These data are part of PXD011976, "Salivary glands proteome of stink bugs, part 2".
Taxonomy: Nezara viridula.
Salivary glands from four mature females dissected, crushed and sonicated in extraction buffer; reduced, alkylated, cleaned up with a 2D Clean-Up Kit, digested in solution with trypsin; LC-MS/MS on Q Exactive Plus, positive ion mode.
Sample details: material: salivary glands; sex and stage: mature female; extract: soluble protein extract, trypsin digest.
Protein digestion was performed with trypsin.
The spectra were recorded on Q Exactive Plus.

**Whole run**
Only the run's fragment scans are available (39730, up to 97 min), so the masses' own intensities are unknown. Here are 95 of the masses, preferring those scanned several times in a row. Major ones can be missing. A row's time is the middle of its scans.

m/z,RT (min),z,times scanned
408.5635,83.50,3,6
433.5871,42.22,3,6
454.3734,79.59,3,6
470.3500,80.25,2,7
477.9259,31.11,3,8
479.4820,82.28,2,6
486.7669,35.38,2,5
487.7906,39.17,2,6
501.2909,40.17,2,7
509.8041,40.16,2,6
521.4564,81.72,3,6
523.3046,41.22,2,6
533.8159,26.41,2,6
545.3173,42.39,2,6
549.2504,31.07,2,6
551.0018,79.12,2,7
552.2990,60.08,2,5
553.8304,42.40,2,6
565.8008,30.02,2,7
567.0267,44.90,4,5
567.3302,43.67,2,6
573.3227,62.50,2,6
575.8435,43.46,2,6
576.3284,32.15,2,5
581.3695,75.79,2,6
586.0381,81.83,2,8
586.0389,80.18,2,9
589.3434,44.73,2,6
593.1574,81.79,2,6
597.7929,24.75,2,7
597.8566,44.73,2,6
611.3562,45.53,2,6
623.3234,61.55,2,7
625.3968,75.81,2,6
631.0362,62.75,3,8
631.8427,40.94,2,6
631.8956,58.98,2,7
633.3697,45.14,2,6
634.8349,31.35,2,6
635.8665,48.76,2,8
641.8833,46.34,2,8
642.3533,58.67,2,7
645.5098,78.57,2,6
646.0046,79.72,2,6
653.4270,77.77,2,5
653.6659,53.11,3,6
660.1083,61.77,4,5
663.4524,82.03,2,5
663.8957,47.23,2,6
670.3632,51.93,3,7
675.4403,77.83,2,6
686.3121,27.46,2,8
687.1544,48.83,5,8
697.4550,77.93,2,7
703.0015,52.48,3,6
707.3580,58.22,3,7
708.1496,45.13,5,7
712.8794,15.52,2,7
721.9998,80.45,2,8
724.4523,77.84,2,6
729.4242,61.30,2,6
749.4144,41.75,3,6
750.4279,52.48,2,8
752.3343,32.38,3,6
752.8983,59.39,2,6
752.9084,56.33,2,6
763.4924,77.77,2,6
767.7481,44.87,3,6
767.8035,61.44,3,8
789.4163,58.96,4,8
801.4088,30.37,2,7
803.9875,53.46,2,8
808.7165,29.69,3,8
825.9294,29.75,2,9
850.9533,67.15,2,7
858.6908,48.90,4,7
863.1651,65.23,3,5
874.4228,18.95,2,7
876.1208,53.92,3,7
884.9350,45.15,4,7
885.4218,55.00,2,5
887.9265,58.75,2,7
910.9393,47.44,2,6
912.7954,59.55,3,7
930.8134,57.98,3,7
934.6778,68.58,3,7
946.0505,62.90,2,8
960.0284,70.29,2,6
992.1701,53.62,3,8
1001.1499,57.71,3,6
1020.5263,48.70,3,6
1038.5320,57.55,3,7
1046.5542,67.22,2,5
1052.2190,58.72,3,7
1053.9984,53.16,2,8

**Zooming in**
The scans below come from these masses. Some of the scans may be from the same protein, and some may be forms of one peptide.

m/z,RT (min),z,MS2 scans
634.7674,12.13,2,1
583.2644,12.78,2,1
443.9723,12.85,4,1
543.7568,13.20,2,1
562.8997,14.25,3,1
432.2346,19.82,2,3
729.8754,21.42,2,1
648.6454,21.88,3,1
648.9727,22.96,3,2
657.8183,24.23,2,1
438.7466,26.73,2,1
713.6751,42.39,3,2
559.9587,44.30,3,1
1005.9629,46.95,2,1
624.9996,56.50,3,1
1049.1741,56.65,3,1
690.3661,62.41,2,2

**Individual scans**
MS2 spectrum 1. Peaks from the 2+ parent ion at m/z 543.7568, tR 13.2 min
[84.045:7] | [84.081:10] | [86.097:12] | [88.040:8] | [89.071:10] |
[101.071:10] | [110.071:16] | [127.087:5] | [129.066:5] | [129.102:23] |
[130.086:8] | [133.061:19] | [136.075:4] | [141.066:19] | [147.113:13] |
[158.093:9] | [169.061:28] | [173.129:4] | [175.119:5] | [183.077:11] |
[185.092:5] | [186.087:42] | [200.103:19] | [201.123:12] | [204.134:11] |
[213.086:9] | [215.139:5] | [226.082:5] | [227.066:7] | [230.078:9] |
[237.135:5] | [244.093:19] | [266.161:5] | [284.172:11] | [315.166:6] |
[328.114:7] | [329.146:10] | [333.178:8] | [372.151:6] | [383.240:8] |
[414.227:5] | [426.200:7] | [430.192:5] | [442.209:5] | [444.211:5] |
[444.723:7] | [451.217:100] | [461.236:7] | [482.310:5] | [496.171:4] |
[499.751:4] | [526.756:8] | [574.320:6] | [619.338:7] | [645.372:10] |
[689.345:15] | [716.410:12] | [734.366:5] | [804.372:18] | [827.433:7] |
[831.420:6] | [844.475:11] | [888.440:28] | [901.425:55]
Marked peaks:
147.113	y(1)+
204.134	y(2)+
333.178	y(3)+
461.236	y(4)+
574.320	y(5)+
689.345	y(6)+
804.372	y(7)+
901.425	y(8)+
451.217	y(8)++
186.087	b(2)+
129.102	y(1)-H2O+
130.086	y(1)-NH3+
315.166	y(3)-H2O+
444.211	y(4)-NH3+
442.209	y(8)-H2O++
169.061	b(2)-NH3+
496.171	b(5)-NH3+
158.093	a(2)+
185.092	PD-CO internal
213.086	PD internal
328.114	PDD internal
84.045	immonium E-H2O
84.081	immonium K-NH3
86.097	immonium L/I
88.040	immonium D
101.071	immonium Q
Call: ANPDDLQEGK (confidence 99%)

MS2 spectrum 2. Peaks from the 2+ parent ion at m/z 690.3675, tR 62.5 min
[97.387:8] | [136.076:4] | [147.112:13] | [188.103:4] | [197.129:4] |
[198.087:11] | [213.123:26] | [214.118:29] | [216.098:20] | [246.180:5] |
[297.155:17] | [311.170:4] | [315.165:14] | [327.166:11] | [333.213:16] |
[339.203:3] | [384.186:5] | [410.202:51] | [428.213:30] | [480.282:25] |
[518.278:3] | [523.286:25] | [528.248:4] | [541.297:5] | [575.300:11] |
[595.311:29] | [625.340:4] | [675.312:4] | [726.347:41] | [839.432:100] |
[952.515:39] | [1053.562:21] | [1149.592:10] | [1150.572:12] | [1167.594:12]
Marked peaks:
147.112	y(1)+
246.180	y(2)+
333.213	y(3)+
480.282	y(4)+
595.311	y(5)+
726.347	y(6)+
839.432	y(7)+
952.515	y(8)+
1053.562	y(9)+
213.123	b(2)+
327.166	b(3)+
428.213	b(4)+
541.297	b(5)+
518.278	y(9)-H2O++
1149.592	y(10)-H2O+
1150.572	y(10)-NH3+
575.300	y(10)-H2O++
410.202	b(4)-H2O+
523.286	b(5)-H2O+
188.103	NT-CO internal
198.087	NT-H2O internal
214.118	VN internal
216.098	NT internal
297.155	VNT-H2O internal
315.165	VNT internal
Call: [Acetyl]-AVNTILMDFSVK (confidence 99%)

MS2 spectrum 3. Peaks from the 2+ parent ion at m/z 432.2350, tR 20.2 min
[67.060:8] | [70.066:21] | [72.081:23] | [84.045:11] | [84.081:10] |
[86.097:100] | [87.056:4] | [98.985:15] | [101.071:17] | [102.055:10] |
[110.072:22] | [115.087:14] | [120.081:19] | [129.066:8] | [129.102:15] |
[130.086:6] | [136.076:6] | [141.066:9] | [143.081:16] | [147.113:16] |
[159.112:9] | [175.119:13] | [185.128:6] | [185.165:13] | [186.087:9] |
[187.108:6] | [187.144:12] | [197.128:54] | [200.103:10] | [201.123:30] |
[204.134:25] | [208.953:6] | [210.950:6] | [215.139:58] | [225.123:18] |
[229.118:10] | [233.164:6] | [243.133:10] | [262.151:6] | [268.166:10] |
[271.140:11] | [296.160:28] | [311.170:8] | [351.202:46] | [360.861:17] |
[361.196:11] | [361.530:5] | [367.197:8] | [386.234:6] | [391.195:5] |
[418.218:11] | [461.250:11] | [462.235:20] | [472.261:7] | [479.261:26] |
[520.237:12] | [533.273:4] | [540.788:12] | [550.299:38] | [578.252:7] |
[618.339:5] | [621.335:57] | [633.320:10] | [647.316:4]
Marked peaks:
147.113	y(1)+
204.134	y(2)+
351.202	y(3)+
479.261	y(4)+
550.299	y(5)+
621.335	y(6)+
311.170	y(6)++
243.133	b(2)+
129.102	y(1)-H2O+
130.086	y(1)-NH3+
187.108	y(2)-NH3+
461.250	y(4)-H2O+
462.235	y(4)-NH3+
533.273	y(5)-NH3+
225.123	b(2)-H2O+
296.160	b(3)-H2O+
367.197	b(4)-H2O+
102.055	a(1)+
215.139	a(2)+
115.087	AA-CO internal
143.081	AA internal
185.128	LA internal
200.103	AQ internal
271.140	AAQ internal
84.045	immonium E-H2O
84.081	immonium K-NH3
86.097	immonium L/I
101.071	immonium Q
120.081	immonium F
Call: ELAAQFGK (confidence 99%)

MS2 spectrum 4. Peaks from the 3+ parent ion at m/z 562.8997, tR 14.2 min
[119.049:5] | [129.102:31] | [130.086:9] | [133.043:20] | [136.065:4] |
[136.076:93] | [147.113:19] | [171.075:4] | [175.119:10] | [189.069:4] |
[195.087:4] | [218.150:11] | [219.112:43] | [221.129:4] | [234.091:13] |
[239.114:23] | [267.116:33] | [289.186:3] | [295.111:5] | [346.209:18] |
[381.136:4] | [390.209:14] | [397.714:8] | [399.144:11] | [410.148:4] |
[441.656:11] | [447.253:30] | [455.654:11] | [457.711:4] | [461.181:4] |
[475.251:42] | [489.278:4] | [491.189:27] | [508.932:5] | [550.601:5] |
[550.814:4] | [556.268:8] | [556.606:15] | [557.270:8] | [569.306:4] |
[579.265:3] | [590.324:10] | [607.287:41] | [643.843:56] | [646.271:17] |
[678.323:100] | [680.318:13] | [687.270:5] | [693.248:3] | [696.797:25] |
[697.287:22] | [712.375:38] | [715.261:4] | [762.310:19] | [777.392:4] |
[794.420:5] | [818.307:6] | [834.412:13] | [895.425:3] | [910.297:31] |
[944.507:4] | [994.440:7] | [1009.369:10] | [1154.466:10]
Marked peaks:
147.113	y(1)+
218.150	y(2)+
289.186	y(3)+
346.209	y(4)+
447.253	y(5)+
607.287	y(6)+
678.323	y(7)+
777.392	y(8)+
834.412	y(9)+
994.440	y(10)+
1154.466	y(11)+
646.271	y(12)++
696.797	y(13)++
762.310	y(14)++
295.111	b(2)+
267.116	b(4)++
693.248	b(5)+
910.297	b(7)+
455.654	b(7)++
1009.369	b(8)+
129.102	y(1)-H2O+
130.086	y(1)-NH3+
239.114	TH internal
381.136	THC[Carbamidomethyl]-H2O internal
399.144	THC[Carbamidomethyl] internal
133.043	immonium C(cam)
136.076	immonium Y
Call: YMTHC[Carbamidomethyl]C[Carbamidomethyl]GVAC[Carbamidomethyl]TGAAK (confidence 99%)

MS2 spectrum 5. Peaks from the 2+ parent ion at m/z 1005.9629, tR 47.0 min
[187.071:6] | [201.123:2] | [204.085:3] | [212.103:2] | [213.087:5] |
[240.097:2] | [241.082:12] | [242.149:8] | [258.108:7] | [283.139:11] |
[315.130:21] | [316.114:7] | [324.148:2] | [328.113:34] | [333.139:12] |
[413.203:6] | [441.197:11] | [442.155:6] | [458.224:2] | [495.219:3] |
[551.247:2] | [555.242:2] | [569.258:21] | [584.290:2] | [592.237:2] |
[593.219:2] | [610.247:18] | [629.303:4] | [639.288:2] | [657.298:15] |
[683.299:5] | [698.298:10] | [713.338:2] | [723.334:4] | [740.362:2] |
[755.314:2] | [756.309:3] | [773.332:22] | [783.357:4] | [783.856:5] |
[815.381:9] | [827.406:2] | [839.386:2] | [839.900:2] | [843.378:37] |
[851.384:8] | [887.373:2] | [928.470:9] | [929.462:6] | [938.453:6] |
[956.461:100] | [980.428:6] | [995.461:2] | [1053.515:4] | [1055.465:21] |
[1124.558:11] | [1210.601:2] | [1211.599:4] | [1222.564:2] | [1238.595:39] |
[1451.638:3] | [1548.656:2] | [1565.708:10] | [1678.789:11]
Marked peaks:
333.139	y(3)+
773.332	y(7)+
887.373	y(8)+
1055.465	y(10)+
657.298	b(6)+
843.378	b(7)+
956.461	b(8)+
1053.515	b(9)+
1124.558	b(10)+
1238.595	b(11)+
1565.708	b(14)+
783.357	b(14)++
1678.789	b(15)+
839.900	b(15)++
187.071	y(2)-H2O+
315.130	y(3)-H2O+
316.114	y(3)-NH3+
755.314	y(7)-H2O+
756.309	y(7)-NH3+
639.288	b(6)-H2O+
938.453	b(8)-H2O+
629.303	a(6)+
815.381	a(7)+
928.470	a(8)+
1210.601	a(11)+
212.103	NP internal
213.087	PD internal
240.097	QE-H2O internal
242.149	LQ internal
258.108	QE internal
283.139	PAN internal
324.148	HW internal
328.113	PDD internal
441.197	PDDL internal
442.155	NPDD internal
495.219	PANPD internal
569.258	PDDLQ internal
610.247	PANPDD internal
698.298	PDDLQE internal
783.856	b(14)++ isotope
Call: SGVEFHWLPANPDDLQEG (confidence 90%)

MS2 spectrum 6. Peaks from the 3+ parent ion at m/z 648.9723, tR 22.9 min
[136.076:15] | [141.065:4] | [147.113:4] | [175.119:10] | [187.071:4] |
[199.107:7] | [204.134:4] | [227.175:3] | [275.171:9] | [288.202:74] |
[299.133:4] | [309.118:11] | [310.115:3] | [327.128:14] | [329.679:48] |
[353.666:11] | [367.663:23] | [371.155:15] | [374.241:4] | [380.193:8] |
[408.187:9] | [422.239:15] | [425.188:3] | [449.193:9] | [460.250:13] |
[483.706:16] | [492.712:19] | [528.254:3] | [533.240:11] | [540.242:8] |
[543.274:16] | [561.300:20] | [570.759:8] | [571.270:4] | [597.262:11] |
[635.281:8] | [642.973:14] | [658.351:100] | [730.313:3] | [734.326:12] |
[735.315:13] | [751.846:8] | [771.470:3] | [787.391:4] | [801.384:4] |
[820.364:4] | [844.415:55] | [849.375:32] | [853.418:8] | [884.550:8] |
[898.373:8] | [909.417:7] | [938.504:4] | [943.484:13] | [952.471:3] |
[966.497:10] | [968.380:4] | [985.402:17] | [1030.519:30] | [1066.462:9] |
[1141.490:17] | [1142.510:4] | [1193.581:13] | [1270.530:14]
Marked peaks:
175.119	y(1)+
288.202	y(2)+
460.250	y(4)+
561.300	y(5)+
658.351	y(6)+
329.679	y(6)++
787.391	y(7)+
844.415	y(8)+
943.484	y(9)+
1030.519	y(10)+
1193.581	y(11)+
751.846	y(14)++
801.384	y(15)++
327.128	b(4)-NH3+
540.242	b(6)-H2O+
597.262	b(7)-H2O+
734.326	b(8)-H2O+
367.663	b(8)-H2O++
898.373	b(9)-NH3+
449.193	b(9)-H2O++
985.402	b(10)-NH3+
492.712	b(10)-H2O++
1141.490	b(12)-NH3+
570.759	b(12)-H2O++
1270.530	b(13)-NH3+
635.281	b(13)-H2O++
642.973	p-H2O+++
187.071	GE internal
199.107	PT internal
310.115	N[Deamidated]GH internal
371.155	PTGD internal
136.076	immonium Y
Call: QGGTVN[Deamidated]GHYSVGEPTGDLR (confidence 95%)

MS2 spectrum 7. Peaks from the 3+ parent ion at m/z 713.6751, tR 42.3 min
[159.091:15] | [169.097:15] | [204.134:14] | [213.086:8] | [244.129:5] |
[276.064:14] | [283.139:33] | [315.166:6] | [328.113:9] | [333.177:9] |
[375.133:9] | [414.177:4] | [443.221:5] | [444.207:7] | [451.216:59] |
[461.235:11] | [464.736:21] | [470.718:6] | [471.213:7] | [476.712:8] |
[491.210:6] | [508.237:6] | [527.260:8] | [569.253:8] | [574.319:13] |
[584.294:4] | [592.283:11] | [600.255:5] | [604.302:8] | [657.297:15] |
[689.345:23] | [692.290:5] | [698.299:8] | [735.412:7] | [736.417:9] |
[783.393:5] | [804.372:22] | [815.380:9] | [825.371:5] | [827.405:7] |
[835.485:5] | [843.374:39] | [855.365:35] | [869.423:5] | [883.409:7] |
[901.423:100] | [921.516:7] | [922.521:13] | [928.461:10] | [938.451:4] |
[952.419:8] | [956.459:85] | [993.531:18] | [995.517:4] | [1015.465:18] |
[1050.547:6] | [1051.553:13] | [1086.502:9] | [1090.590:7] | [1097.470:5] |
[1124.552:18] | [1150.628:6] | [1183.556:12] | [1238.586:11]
Against scan 5, this peptide measures about 128.09 Da heavier. Shared peaks include that scan's b(6)+, b(7)+, b(8)+, b(10)+ and b(11)+. Moved by the same mass: scan 5's y(3)+ to 461.235 (y(4)+ here), y(7)+ to 901.423 (y(8)+ here), y(8)+ to 1015.465 (y(9)+ here), y(10)+ to 1183.556 (y(11)+ here).
Marked peaks:
204.134	y(2)+
333.177	y(3)+
461.235	y(4)+
574.319	y(5)+
689.345	y(6)+
804.372	y(7)+
901.423	y(8)+
451.216	y(8)++
1015.465	y(9)+
508.237	y(9)++
1086.502	y(10)+
1183.556	y(11)+
592.283	y(11)++
244.129	b(3)+
657.297	b(6)+
843.374	b(7)+
956.459	b(8)+
527.260	b(9)++
1124.552	b(10)+
1238.586	b(11)+
315.166	y(3)-H2O+
443.221	y(4)-H2O+
444.207	y(4)-NH3+
883.409	y(8)-H2O+
825.371	b(7)-H2O+
938.451	b(8)-H2O+
815.380	a(7)+
928.461	a(8)+
169.097	PA internal
213.086	PD internal
283.139	PAN internal
328.113	PDD internal
414.177	EFH internal
471.213	FHW internal
569.253	PDDLQ internal
584.294	FHWL internal
600.255	EFHW internal
698.299	PDDLQE internal
159.091	immonium W
Call: SGVEFHWLPANPDDLQEGK (confidence 99%)

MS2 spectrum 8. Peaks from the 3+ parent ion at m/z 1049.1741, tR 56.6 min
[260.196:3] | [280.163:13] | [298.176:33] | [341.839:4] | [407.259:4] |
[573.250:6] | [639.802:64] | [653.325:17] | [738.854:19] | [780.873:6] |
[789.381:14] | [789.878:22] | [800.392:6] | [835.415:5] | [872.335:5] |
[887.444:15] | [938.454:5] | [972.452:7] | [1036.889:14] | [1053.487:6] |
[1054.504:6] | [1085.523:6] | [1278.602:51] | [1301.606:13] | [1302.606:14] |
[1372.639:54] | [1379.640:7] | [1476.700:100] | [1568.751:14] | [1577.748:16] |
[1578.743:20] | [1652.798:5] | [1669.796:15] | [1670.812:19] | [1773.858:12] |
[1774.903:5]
Marked peaks:
260.196	y(2)+
407.259	y(3)+
938.454	y(7)+
1053.487	y(8)+
1278.602	y(10)+
639.802	y(10)++
1379.640	y(11)+
1476.700	y(12)+
738.854	y(12)++
1577.748	y(13)+
789.381	y(13)++
1773.858	y(15)+
887.444	y(15)++
653.325	b(5)+
800.392	b(6)+
972.452	b(8)+
1085.523	b(9)+
1301.606	b(11)+
1372.639	b(12)+
1568.751	b(14)+
1669.796	b(15)+
835.415	b(15)++
780.873	y(13)-NH3++
1652.798	b(15)-NH3+
280.163	PVT-H2O internal
298.176	PVT internal
789.878	y(13)++ isotope
1302.606	b(11)+ isotope
1578.743	y(13)+ isotope
1670.812	b(15)+ isotope
Call: KFDYVFGDLTDAPVTPTPQDETWDFIK (confidence 99%)

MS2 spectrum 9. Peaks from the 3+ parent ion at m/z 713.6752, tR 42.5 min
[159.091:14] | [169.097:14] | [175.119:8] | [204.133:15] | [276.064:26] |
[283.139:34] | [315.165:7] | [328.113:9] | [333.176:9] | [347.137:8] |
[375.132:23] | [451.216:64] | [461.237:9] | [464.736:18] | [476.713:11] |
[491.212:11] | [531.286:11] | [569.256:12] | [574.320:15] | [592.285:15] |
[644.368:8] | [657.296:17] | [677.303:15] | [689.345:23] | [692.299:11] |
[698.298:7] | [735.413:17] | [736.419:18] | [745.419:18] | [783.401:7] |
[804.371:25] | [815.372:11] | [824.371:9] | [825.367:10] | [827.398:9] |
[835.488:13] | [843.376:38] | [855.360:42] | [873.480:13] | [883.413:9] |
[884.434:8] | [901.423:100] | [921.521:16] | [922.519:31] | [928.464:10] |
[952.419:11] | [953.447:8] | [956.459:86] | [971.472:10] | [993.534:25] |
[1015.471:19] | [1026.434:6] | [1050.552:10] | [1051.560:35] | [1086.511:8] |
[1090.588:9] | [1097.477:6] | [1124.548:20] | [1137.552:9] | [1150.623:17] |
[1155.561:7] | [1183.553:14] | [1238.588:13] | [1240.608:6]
The same precursor as scan 7 and at about the same time. Shared peaks include that scan's y(6)+, y(7)+, y(8)+, y(8)++, y(9)+, y(10)+, y(11)+ and y(11)++.
Marked peaks:
204.133	y(2)+
333.176	y(3)+
461.237	y(4)+
574.320	y(5)+
689.345	y(6)+
804.371	y(7)+
901.423	y(8)+
451.216	y(8)++
1015.471	y(9)+
1086.511	y(10)+
1183.553	y(11)+
592.285	y(11)++
657.296	b(6)+
843.376	b(7)+
956.459	b(8)+
1124.548	b(10)+
1238.588	b(11)+
315.165	y(3)-H2O+
883.413	y(8)-H2O+
825.367	b(7)-H2O+
928.464	a(8)+
169.097	PA internal
283.139	PAN internal
328.113	PDD internal
569.256	PDDLQ internal
698.298	PDDLQE internal
159.091	immonium W
Call: SGVEFHWLPANPDDLQEGK (confidence 99%)

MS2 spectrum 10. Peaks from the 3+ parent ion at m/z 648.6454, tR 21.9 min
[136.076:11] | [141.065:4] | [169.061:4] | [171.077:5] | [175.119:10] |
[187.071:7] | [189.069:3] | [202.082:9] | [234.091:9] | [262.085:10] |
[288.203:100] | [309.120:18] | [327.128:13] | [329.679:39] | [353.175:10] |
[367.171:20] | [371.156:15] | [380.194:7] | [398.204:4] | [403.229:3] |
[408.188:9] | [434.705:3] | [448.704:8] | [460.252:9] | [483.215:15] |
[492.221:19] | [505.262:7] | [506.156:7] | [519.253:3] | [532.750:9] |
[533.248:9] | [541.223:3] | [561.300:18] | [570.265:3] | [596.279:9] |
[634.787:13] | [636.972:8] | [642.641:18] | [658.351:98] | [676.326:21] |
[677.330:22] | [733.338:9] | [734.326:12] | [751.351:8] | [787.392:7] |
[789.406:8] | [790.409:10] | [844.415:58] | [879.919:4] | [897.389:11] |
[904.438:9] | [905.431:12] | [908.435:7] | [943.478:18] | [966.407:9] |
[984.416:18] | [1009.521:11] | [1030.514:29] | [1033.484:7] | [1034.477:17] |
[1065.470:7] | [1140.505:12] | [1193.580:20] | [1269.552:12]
Against scan 6, this peptide measures about 0.98 Da lighter. Recurring here: that scan's y(5)+, y(6)+, y(6)++, y(7)+, y(8)+, y(9)+, y(10)+ and y(11)+.
Marked peaks:
175.119	y(1)+
288.203	y(2)+
403.229	y(3)+
460.252	y(4)+
561.300	y(5)+
658.351	y(6)+
329.679	y(6)++
787.392	y(7)+
844.415	y(8)+
943.478	y(9)+
1030.514	y(10)+
1193.580	y(11)+
879.919	y(17)++
908.435	y(18)++
751.351	b(8)+
169.061	b(2)-NH3+
327.128	b(4)-NH3+
596.279	b(7)-H2O+
733.338	b(8)-H2O+
734.326	b(8)-NH3+
367.171	b(8)-H2O++
897.389	b(9)-NH3+
448.704	b(9)-H2O++
984.416	b(10)-NH3+
492.221	b(10)-H2O++
1140.505	b(12)-NH3+
570.265	b(12)-H2O++
1269.552	b(13)-NH3+
634.787	b(13)-H2O++
642.641	p-H2O+++
187.071	GE internal
371.156	PTGD internal
136.076	immonium Y
Call: QGGTVNGHYSVGEPTGDLR (confidence 99%)

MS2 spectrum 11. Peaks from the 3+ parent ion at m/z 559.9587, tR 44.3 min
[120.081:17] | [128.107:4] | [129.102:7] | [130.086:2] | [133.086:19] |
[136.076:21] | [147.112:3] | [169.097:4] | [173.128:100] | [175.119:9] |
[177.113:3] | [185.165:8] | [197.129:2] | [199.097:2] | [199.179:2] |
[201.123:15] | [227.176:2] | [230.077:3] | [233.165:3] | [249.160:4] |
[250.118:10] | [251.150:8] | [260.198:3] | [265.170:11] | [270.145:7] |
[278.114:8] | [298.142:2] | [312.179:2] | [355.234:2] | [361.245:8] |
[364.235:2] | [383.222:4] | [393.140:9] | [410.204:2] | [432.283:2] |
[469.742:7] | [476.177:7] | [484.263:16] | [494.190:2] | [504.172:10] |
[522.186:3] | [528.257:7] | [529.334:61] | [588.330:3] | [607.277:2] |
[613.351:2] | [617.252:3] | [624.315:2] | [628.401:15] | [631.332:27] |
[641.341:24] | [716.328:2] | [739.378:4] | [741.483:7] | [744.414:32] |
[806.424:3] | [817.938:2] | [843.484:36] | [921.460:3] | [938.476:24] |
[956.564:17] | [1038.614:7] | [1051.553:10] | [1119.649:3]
Marked peaks:
175.119	y(1)+
312.179	y(2)+
484.263	y(4)+
631.332	y(5)+
744.414	y(6)+
843.484	y(7)+
956.564	y(8)+
739.378	y(13)++
201.123	b(2)+
173.128	a(2)+
230.077	DGG internal
393.140	DGGY internal
120.081	immonium F
136.076	immonium Y
Call: SIEDGGYIVLFTAHR (confidence 99%)
Apparently also in the isolation window: NYLHLPAEIVPATLK [z=3] - y(1)+ 147.112, y(2)+ 260.198, b(2)+ 278.114, y(3)+ 361.245, y(4)+ 432.283, b(4)+ 528.257, y(5)+ 529.334, y(6)+ 628.401, b(5)+ 641.341, y(7)+ 741.483, b(8)+ 938.476, y(10)+ 1038.614, b(9)+ 1051.553

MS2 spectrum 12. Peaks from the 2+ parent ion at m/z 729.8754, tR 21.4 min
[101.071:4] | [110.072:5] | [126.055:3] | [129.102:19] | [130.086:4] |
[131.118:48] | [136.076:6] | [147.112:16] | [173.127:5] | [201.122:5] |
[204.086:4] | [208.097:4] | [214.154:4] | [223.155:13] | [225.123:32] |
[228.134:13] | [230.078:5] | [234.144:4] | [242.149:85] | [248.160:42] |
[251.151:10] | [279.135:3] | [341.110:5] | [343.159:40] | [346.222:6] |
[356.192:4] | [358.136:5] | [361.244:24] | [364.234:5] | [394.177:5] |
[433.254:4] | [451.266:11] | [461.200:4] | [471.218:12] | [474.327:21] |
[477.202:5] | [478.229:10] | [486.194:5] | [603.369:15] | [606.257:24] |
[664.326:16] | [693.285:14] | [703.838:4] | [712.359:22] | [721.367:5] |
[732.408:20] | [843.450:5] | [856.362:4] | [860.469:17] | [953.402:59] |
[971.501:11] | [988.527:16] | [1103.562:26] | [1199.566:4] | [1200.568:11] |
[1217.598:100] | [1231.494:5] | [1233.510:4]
Marked peaks:
147.112	y(1)+
248.160	y(2)+
361.244	y(3)+
474.327	y(4)+
603.369	y(5)+
732.408	y(6)+
860.469	y(7)+
988.527	y(8)+
1103.562	y(9)+
1217.598	y(10)+
242.149	b(2)+
356.192	b(3)+
471.218	b(4)+
129.102	y(1)-H2O+
130.086	y(1)-NH3+
843.450	y(7)-NH3+
971.501	y(8)-NH3+
1200.568	y(10)-NH3+
664.326	y(11)-H2O++
225.123	b(2)-NH3+
214.154	a(2)+
721.367	p-NH3++
230.078	ND internal
358.136	QND internal
486.194	QNDQ internal
101.071	immonium Q
Call: LQNDQQEELLTK (confidence 99%)

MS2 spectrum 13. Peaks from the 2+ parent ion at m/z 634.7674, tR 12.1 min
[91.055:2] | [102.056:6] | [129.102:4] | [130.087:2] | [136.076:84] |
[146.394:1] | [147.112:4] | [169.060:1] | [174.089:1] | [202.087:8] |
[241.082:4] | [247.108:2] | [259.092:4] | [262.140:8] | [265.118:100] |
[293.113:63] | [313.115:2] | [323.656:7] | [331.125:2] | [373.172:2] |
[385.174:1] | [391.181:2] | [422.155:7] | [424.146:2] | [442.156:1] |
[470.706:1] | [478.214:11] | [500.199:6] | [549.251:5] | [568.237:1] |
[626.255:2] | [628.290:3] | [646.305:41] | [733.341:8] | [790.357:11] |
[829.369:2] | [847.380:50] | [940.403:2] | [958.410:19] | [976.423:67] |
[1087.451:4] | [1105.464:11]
Marked peaks:
147.112	y(1)+
262.140	y(2)+
391.181	y(3)+
478.214	y(4)+
549.251	y(5)+
646.305	y(6)+
323.656	y(6)++
733.341	y(7)+
790.357	y(8)+
847.380	y(9)+
976.423	y(10)+
1105.464	y(11)+
293.113	b(2)+
422.155	b(3)+
129.102	y(1)-H2O+
130.087	y(1)-NH3+
373.172	y(3)-H2O+
628.290	y(6)-H2O+
829.369	y(9)-H2O+
958.410	y(10)-H2O+
1087.451	y(11)-H2O+
265.118	a(2)+
626.255	p-NH3++
241.082	EE-H2O internal
259.092	EE internal
331.125	EGGS internal
385.174	PASE internal
500.199	PASED internal
102.056	immonium E
136.076	immonium Y
Call: YEEGGSPASEDK (confidence 99%)

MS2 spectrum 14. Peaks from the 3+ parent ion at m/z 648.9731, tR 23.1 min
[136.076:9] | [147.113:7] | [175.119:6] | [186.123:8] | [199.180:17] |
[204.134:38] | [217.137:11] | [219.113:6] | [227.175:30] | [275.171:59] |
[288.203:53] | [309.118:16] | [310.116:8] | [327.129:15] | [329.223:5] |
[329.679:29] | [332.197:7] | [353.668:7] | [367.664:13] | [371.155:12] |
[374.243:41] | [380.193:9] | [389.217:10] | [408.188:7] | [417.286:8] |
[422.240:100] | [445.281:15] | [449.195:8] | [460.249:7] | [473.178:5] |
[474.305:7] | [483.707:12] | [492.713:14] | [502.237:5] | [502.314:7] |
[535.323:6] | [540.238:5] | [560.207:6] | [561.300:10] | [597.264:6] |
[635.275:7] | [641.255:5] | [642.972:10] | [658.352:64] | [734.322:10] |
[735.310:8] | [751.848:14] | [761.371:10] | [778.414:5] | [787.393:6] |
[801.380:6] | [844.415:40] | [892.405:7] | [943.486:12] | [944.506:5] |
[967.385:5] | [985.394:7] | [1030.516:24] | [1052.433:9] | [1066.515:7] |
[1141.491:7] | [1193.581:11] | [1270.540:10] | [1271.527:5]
Same precursor as scan 6 and at about the same time. The peaks in common include that scan's y(6)++, y(7)+, y(8)+, y(9)+, y(10)+, y(11)+, y(14)++ and y(15)++.
Marked peaks:
175.119	y(1)+
288.203	y(2)+
460.249	y(4)+
561.300	y(5)+
658.352	y(6)+
329.679	y(6)++
787.393	y(7)+
844.415	y(8)+
943.486	y(9)+
1030.516	y(10)+
1193.581	y(11)+
751.848	y(14)++
801.380	y(15)++
327.129	b(4)-NH3+
540.238	b(6)-H2O+
597.264	b(7)-H2O+
734.322	b(8)-H2O+
735.310	b(8)-NH3+
367.664	b(8)-H2O++
449.195	b(9)-H2O++
985.394	b(10)-NH3+
492.713	b(10)-H2O++
1141.491	b(12)-NH3+
1270.540	b(13)-NH3+
635.275	b(13)-H2O++
642.972	p-H2O+++
310.116	N[Deamidated]GH internal
371.155	PTGD internal
473.178	N[Deamidated]GHY internal
136.076	immonium Y
Call: QGGTVN[Deamidated]GHYSVGEPTGDLR (confidence 90%)

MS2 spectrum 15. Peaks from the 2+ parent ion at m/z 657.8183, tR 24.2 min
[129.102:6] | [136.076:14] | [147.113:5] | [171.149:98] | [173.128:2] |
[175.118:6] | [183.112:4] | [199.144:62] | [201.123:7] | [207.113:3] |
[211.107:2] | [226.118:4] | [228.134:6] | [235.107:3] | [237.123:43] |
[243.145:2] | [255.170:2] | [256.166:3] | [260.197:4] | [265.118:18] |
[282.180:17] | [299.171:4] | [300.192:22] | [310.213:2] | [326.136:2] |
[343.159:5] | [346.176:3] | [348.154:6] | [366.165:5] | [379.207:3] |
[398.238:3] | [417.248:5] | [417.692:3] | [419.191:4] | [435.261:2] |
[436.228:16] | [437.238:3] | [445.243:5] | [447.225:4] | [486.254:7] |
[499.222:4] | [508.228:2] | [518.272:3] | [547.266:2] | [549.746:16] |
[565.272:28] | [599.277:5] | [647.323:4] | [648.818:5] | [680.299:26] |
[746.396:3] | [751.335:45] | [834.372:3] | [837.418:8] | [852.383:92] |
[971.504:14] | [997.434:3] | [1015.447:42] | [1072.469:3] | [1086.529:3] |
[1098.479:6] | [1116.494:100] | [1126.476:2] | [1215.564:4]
Marked peaks:
175.118	y(1)+
379.207	y(3)+
436.228	y(4)+
565.272	y(5)+
680.299	y(6)+
751.335	y(7)+
852.383	y(8)+
1015.447	y(9)+
508.228	y(9)++
1116.494	y(10)+
1215.564	y(11)+
199.144	b(2)+
300.192	b(3)+
547.266	y(5)-H2O+
834.372	y(8)-H2O+
417.692	y(8)-H2O++
997.434	y(9)-H2O+
499.222	y(9)-H2O++
1098.479	y(10)-H2O+
549.746	y(10)-H2O++
599.277	y(11)-H2O++
282.180	b(3)-H2O+
445.243	b(4)-H2O+
171.149	a(2)+
648.818	p-H2O++
173.128	VT-CO internal
183.112	VT-H2O internal
201.123	VT internal
237.123	TY-CO internal
265.118	TY internal
348.154	TYT-H2O internal
366.165	TYT internal
136.076	immonium Y
Call: VVTYTADEGGFR (confidence 99%)
Apparently also in the isolation window: LNDPQVEEELK [z=2] - y(1)+ 147.113, b(2)+ 228.134, y(2)+ 260.197, b(3)+ 343.159, y(5)+ 647.323, y(6)+ 746.396, y(8)+ 971.504, y(9)+ 1086.529

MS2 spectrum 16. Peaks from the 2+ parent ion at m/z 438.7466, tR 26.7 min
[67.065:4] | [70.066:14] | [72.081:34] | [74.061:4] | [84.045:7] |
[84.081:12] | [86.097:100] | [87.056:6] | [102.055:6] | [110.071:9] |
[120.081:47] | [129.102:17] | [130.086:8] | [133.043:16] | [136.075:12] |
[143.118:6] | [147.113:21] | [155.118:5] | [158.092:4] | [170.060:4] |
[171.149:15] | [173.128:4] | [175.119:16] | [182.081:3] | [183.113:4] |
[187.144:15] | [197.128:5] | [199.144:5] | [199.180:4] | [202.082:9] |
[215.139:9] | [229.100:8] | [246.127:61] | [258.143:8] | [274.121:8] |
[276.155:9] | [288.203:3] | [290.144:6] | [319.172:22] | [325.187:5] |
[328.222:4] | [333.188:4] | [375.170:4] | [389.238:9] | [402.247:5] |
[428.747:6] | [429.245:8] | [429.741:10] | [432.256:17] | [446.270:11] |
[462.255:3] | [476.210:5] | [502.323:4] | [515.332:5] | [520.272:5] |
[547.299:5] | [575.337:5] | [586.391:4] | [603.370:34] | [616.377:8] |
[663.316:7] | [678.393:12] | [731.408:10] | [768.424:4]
Marked peaks:
147.113	y(1)+
276.155	y(2)+
389.238	y(3)+
502.323	y(4)+
603.370	y(5)+
274.121	b(2)+
375.170	b(3)+
129.102	y(1)-H2O+
130.086	y(1)-NH3+
258.143	y(2)-H2O+
133.043	a(1)+
246.127	a(2)+
429.741	p-H2O++
328.222	ITL internal
74.061	immonium T
84.045	immonium E-H2O
84.081	immonium K-NH3
86.097	immonium L/I
102.055	immonium E
Call: C[Carbamidomethyl]ITLLEK (confidence 99%)

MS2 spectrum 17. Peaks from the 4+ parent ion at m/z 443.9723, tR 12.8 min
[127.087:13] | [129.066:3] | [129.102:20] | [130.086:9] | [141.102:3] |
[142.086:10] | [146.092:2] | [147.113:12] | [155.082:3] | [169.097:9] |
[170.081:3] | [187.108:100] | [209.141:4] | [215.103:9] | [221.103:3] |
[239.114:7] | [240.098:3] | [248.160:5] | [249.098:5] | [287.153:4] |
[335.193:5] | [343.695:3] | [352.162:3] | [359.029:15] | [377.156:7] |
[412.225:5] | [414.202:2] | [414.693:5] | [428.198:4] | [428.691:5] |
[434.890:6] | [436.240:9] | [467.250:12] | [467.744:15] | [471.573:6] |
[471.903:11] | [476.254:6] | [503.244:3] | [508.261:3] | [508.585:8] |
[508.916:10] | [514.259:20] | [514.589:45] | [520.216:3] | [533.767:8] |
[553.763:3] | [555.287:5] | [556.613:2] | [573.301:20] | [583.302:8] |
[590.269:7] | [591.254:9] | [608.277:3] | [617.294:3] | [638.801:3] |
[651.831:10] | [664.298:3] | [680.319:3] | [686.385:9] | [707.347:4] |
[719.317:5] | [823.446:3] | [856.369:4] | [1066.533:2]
Marked peaks:
147.113	y(1)+
248.160	y(2)+
335.193	y(3)+
436.240	y(4)+
573.301	y(5)+
287.153	y(5)++
686.385	y(6)+
343.695	y(6)++
823.446	y(7)+
412.225	y(7)++
476.254	y(8)++
1066.533	y(9)+
533.767	y(9)++
583.302	y(10)++
651.831	y(11)++
434.890	y(11)+++
215.103	b(2)+
608.277	b(5)+
707.347	b(6)+
129.102	y(1)-H2O+
130.086	y(1)-NH3+
555.287	y(5)-H2O+
467.250	y(8)-H2O++
467.744	y(8)-NH3++
590.269	b(5)-H2O+
591.254	b(5)-NH3+
187.108	a(2)+
221.103	HT-H2O internal
239.114	HT internal
352.162	HVD internal
Call: DVQQHVDQHIHTSTK (confidence 99%)

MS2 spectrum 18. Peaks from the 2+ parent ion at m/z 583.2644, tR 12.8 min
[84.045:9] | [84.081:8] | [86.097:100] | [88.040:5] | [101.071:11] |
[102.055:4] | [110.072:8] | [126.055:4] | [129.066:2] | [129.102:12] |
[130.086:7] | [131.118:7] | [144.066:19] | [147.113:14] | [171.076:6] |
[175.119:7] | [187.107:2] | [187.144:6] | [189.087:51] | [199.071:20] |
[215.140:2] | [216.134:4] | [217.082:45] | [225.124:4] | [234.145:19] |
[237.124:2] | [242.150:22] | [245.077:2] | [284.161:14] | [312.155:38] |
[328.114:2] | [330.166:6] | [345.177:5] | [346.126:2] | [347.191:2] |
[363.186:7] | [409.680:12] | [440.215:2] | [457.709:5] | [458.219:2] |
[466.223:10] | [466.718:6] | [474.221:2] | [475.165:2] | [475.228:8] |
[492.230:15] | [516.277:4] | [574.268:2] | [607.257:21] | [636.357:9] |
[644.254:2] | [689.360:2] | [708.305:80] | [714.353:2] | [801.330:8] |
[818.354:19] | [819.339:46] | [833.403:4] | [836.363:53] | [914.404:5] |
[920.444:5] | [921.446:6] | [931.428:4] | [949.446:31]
Marked peaks:
147.113	y(1)+
234.145	y(2)+
363.186	y(3)+
492.230	y(4)+
607.257	y(5)+
708.305	y(6)+
836.363	y(7)+
949.446	y(8)+
475.228	y(8)++
217.082	b(2)+
330.166	b(3)+
458.219	b(4)+
129.102	y(1)-H2O+
130.086	y(1)-NH3+
216.134	y(2)-H2O+
345.177	y(3)-H2O+
474.221	y(4)-H2O+
818.354	y(7)-H2O+
819.339	y(7)-NH3+
409.680	y(7)-H2O++
931.428	y(8)-H2O+
466.223	y(8)-H2O++
466.718	y(8)-NH3++
199.071	b(2)-H2O+
312.155	b(3)-H2O+
440.215	b(4)-H2O+
88.040	a(1)+
189.087	a(2)+
187.144	TL-CO internal
215.140	TL internal
242.150	LQ internal
245.077	DE internal
328.114	TDE-H2O internal
346.126	TDE internal
475.165	TDEE internal
84.045	immonium E-H2O
84.081	immonium K-NH3
86.097	immonium L/I
101.071	immonium Q
102.055	immonium E
Call: DTLQTDEESK (confidence 99%)

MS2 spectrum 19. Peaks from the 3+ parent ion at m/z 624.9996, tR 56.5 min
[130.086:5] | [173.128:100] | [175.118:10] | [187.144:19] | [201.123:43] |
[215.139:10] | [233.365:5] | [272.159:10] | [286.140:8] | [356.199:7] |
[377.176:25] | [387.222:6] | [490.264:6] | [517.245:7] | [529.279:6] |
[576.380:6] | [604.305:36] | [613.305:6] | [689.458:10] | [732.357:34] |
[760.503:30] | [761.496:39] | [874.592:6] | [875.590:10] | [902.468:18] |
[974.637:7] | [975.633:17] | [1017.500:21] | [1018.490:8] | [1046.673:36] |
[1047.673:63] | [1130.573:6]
Marked peaks:
175.118	y(1)+
377.176	y(3)+
490.264	y(4)+
604.305	y(5)+
732.357	y(6)+
902.468	y(8)+
1017.500	y(9)+
1130.573	y(10)+
215.139	b(2)+
272.159	b(3)+
517.245	b(5)+
613.305	b(6)-NH3+
187.144	a(2)+
286.140	LDG internal
Call: TLGNMLILDGLQNLSDR (confidence 99%)

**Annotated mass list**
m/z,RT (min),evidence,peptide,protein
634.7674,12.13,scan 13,YEEGGSPASEDK,Uncharacterized protein (A0A9P0E650)
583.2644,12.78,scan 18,DTLQTDEESK,Uncharacterized protein (A0A9P0E650)
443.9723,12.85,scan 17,DVQQHVDQHIHTSTK,Uncharacterized protein (A0A9P0E650)
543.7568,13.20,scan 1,ANPDDLQEGK,Uncharacterized protein (A0A9P0E650)
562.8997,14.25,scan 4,YMTHC[Carbamidomethyl]C[Carbamidomethyl]GVAC[Carbamidomethyl]TGAAK,PABS domain-containing protein (A0A9P0HGS0)
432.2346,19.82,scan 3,ELAAQFGK,PABS domain-containing protein (A0A9P0HGS0)
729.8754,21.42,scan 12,LQNDQQEELLTK,PABS domain-containing protein (A0A9P0HGS0)
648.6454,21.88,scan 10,QGGTVNGHYSVGEPTGDLR,Uncharacterized protein (A0A9P0E650)
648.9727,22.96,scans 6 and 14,QGGTVN[Deamidated]GHYSVGEPTGDLR,Uncharacterized protein (A0A9P0E650)
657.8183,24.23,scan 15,VVTYTADEGGFR,Uncharacterized protein (A0A9P0E650)
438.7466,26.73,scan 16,C[Carbamidomethyl]ITLLEK,PABS domain-containing protein (A0A9P0HGS0)
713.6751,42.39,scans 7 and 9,SGVEFHWLPANPDDLQEGK,Uncharacterized protein (A0A9P0E650)
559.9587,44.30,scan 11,SIEDGGYIVLFTAHR,PABS domain-containing protein (A0A9P0HGS0)
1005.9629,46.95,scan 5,SGVEFHWLPANPDDLQEG,Uncharacterized protein (A0A9P0E650)
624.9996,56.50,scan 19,TLGNMLILDGLQNLSDR,PABS domain-containing protein (A0A9P0HGS0)
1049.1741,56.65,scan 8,KFDYVFGDLTDAPVTPTPQDETWDFIK,PABS domain-containing protein (A0A9P0HGS0)
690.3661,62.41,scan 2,[Acetyl]-AVNTILMDFSVK,PABS domain-containing protein (A0A9P0HGS0)

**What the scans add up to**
- Scans 1, 5, 6, 7, 9, 10, 13, 14, 15, 17 and 18: 8 peptides of Uncharacterized protein (NEZAVI_LOCUS1858, A0A9P0E650). These scans cover residues 47-77, 128-139, 147-165, 285-294 and 378-392 of its 404 residues.
- Scans 2, 3, 4, 8, 11, 12, 16 and 19: 8 peptides of PABS domain-containing protein (NEZAVI_LOCUS11106, A0A9P0HGS0). These scans cover residues 2-13, 17-28, 44-58, 92-106, 157-173, 269-295 and 311-325 of its 366 residues.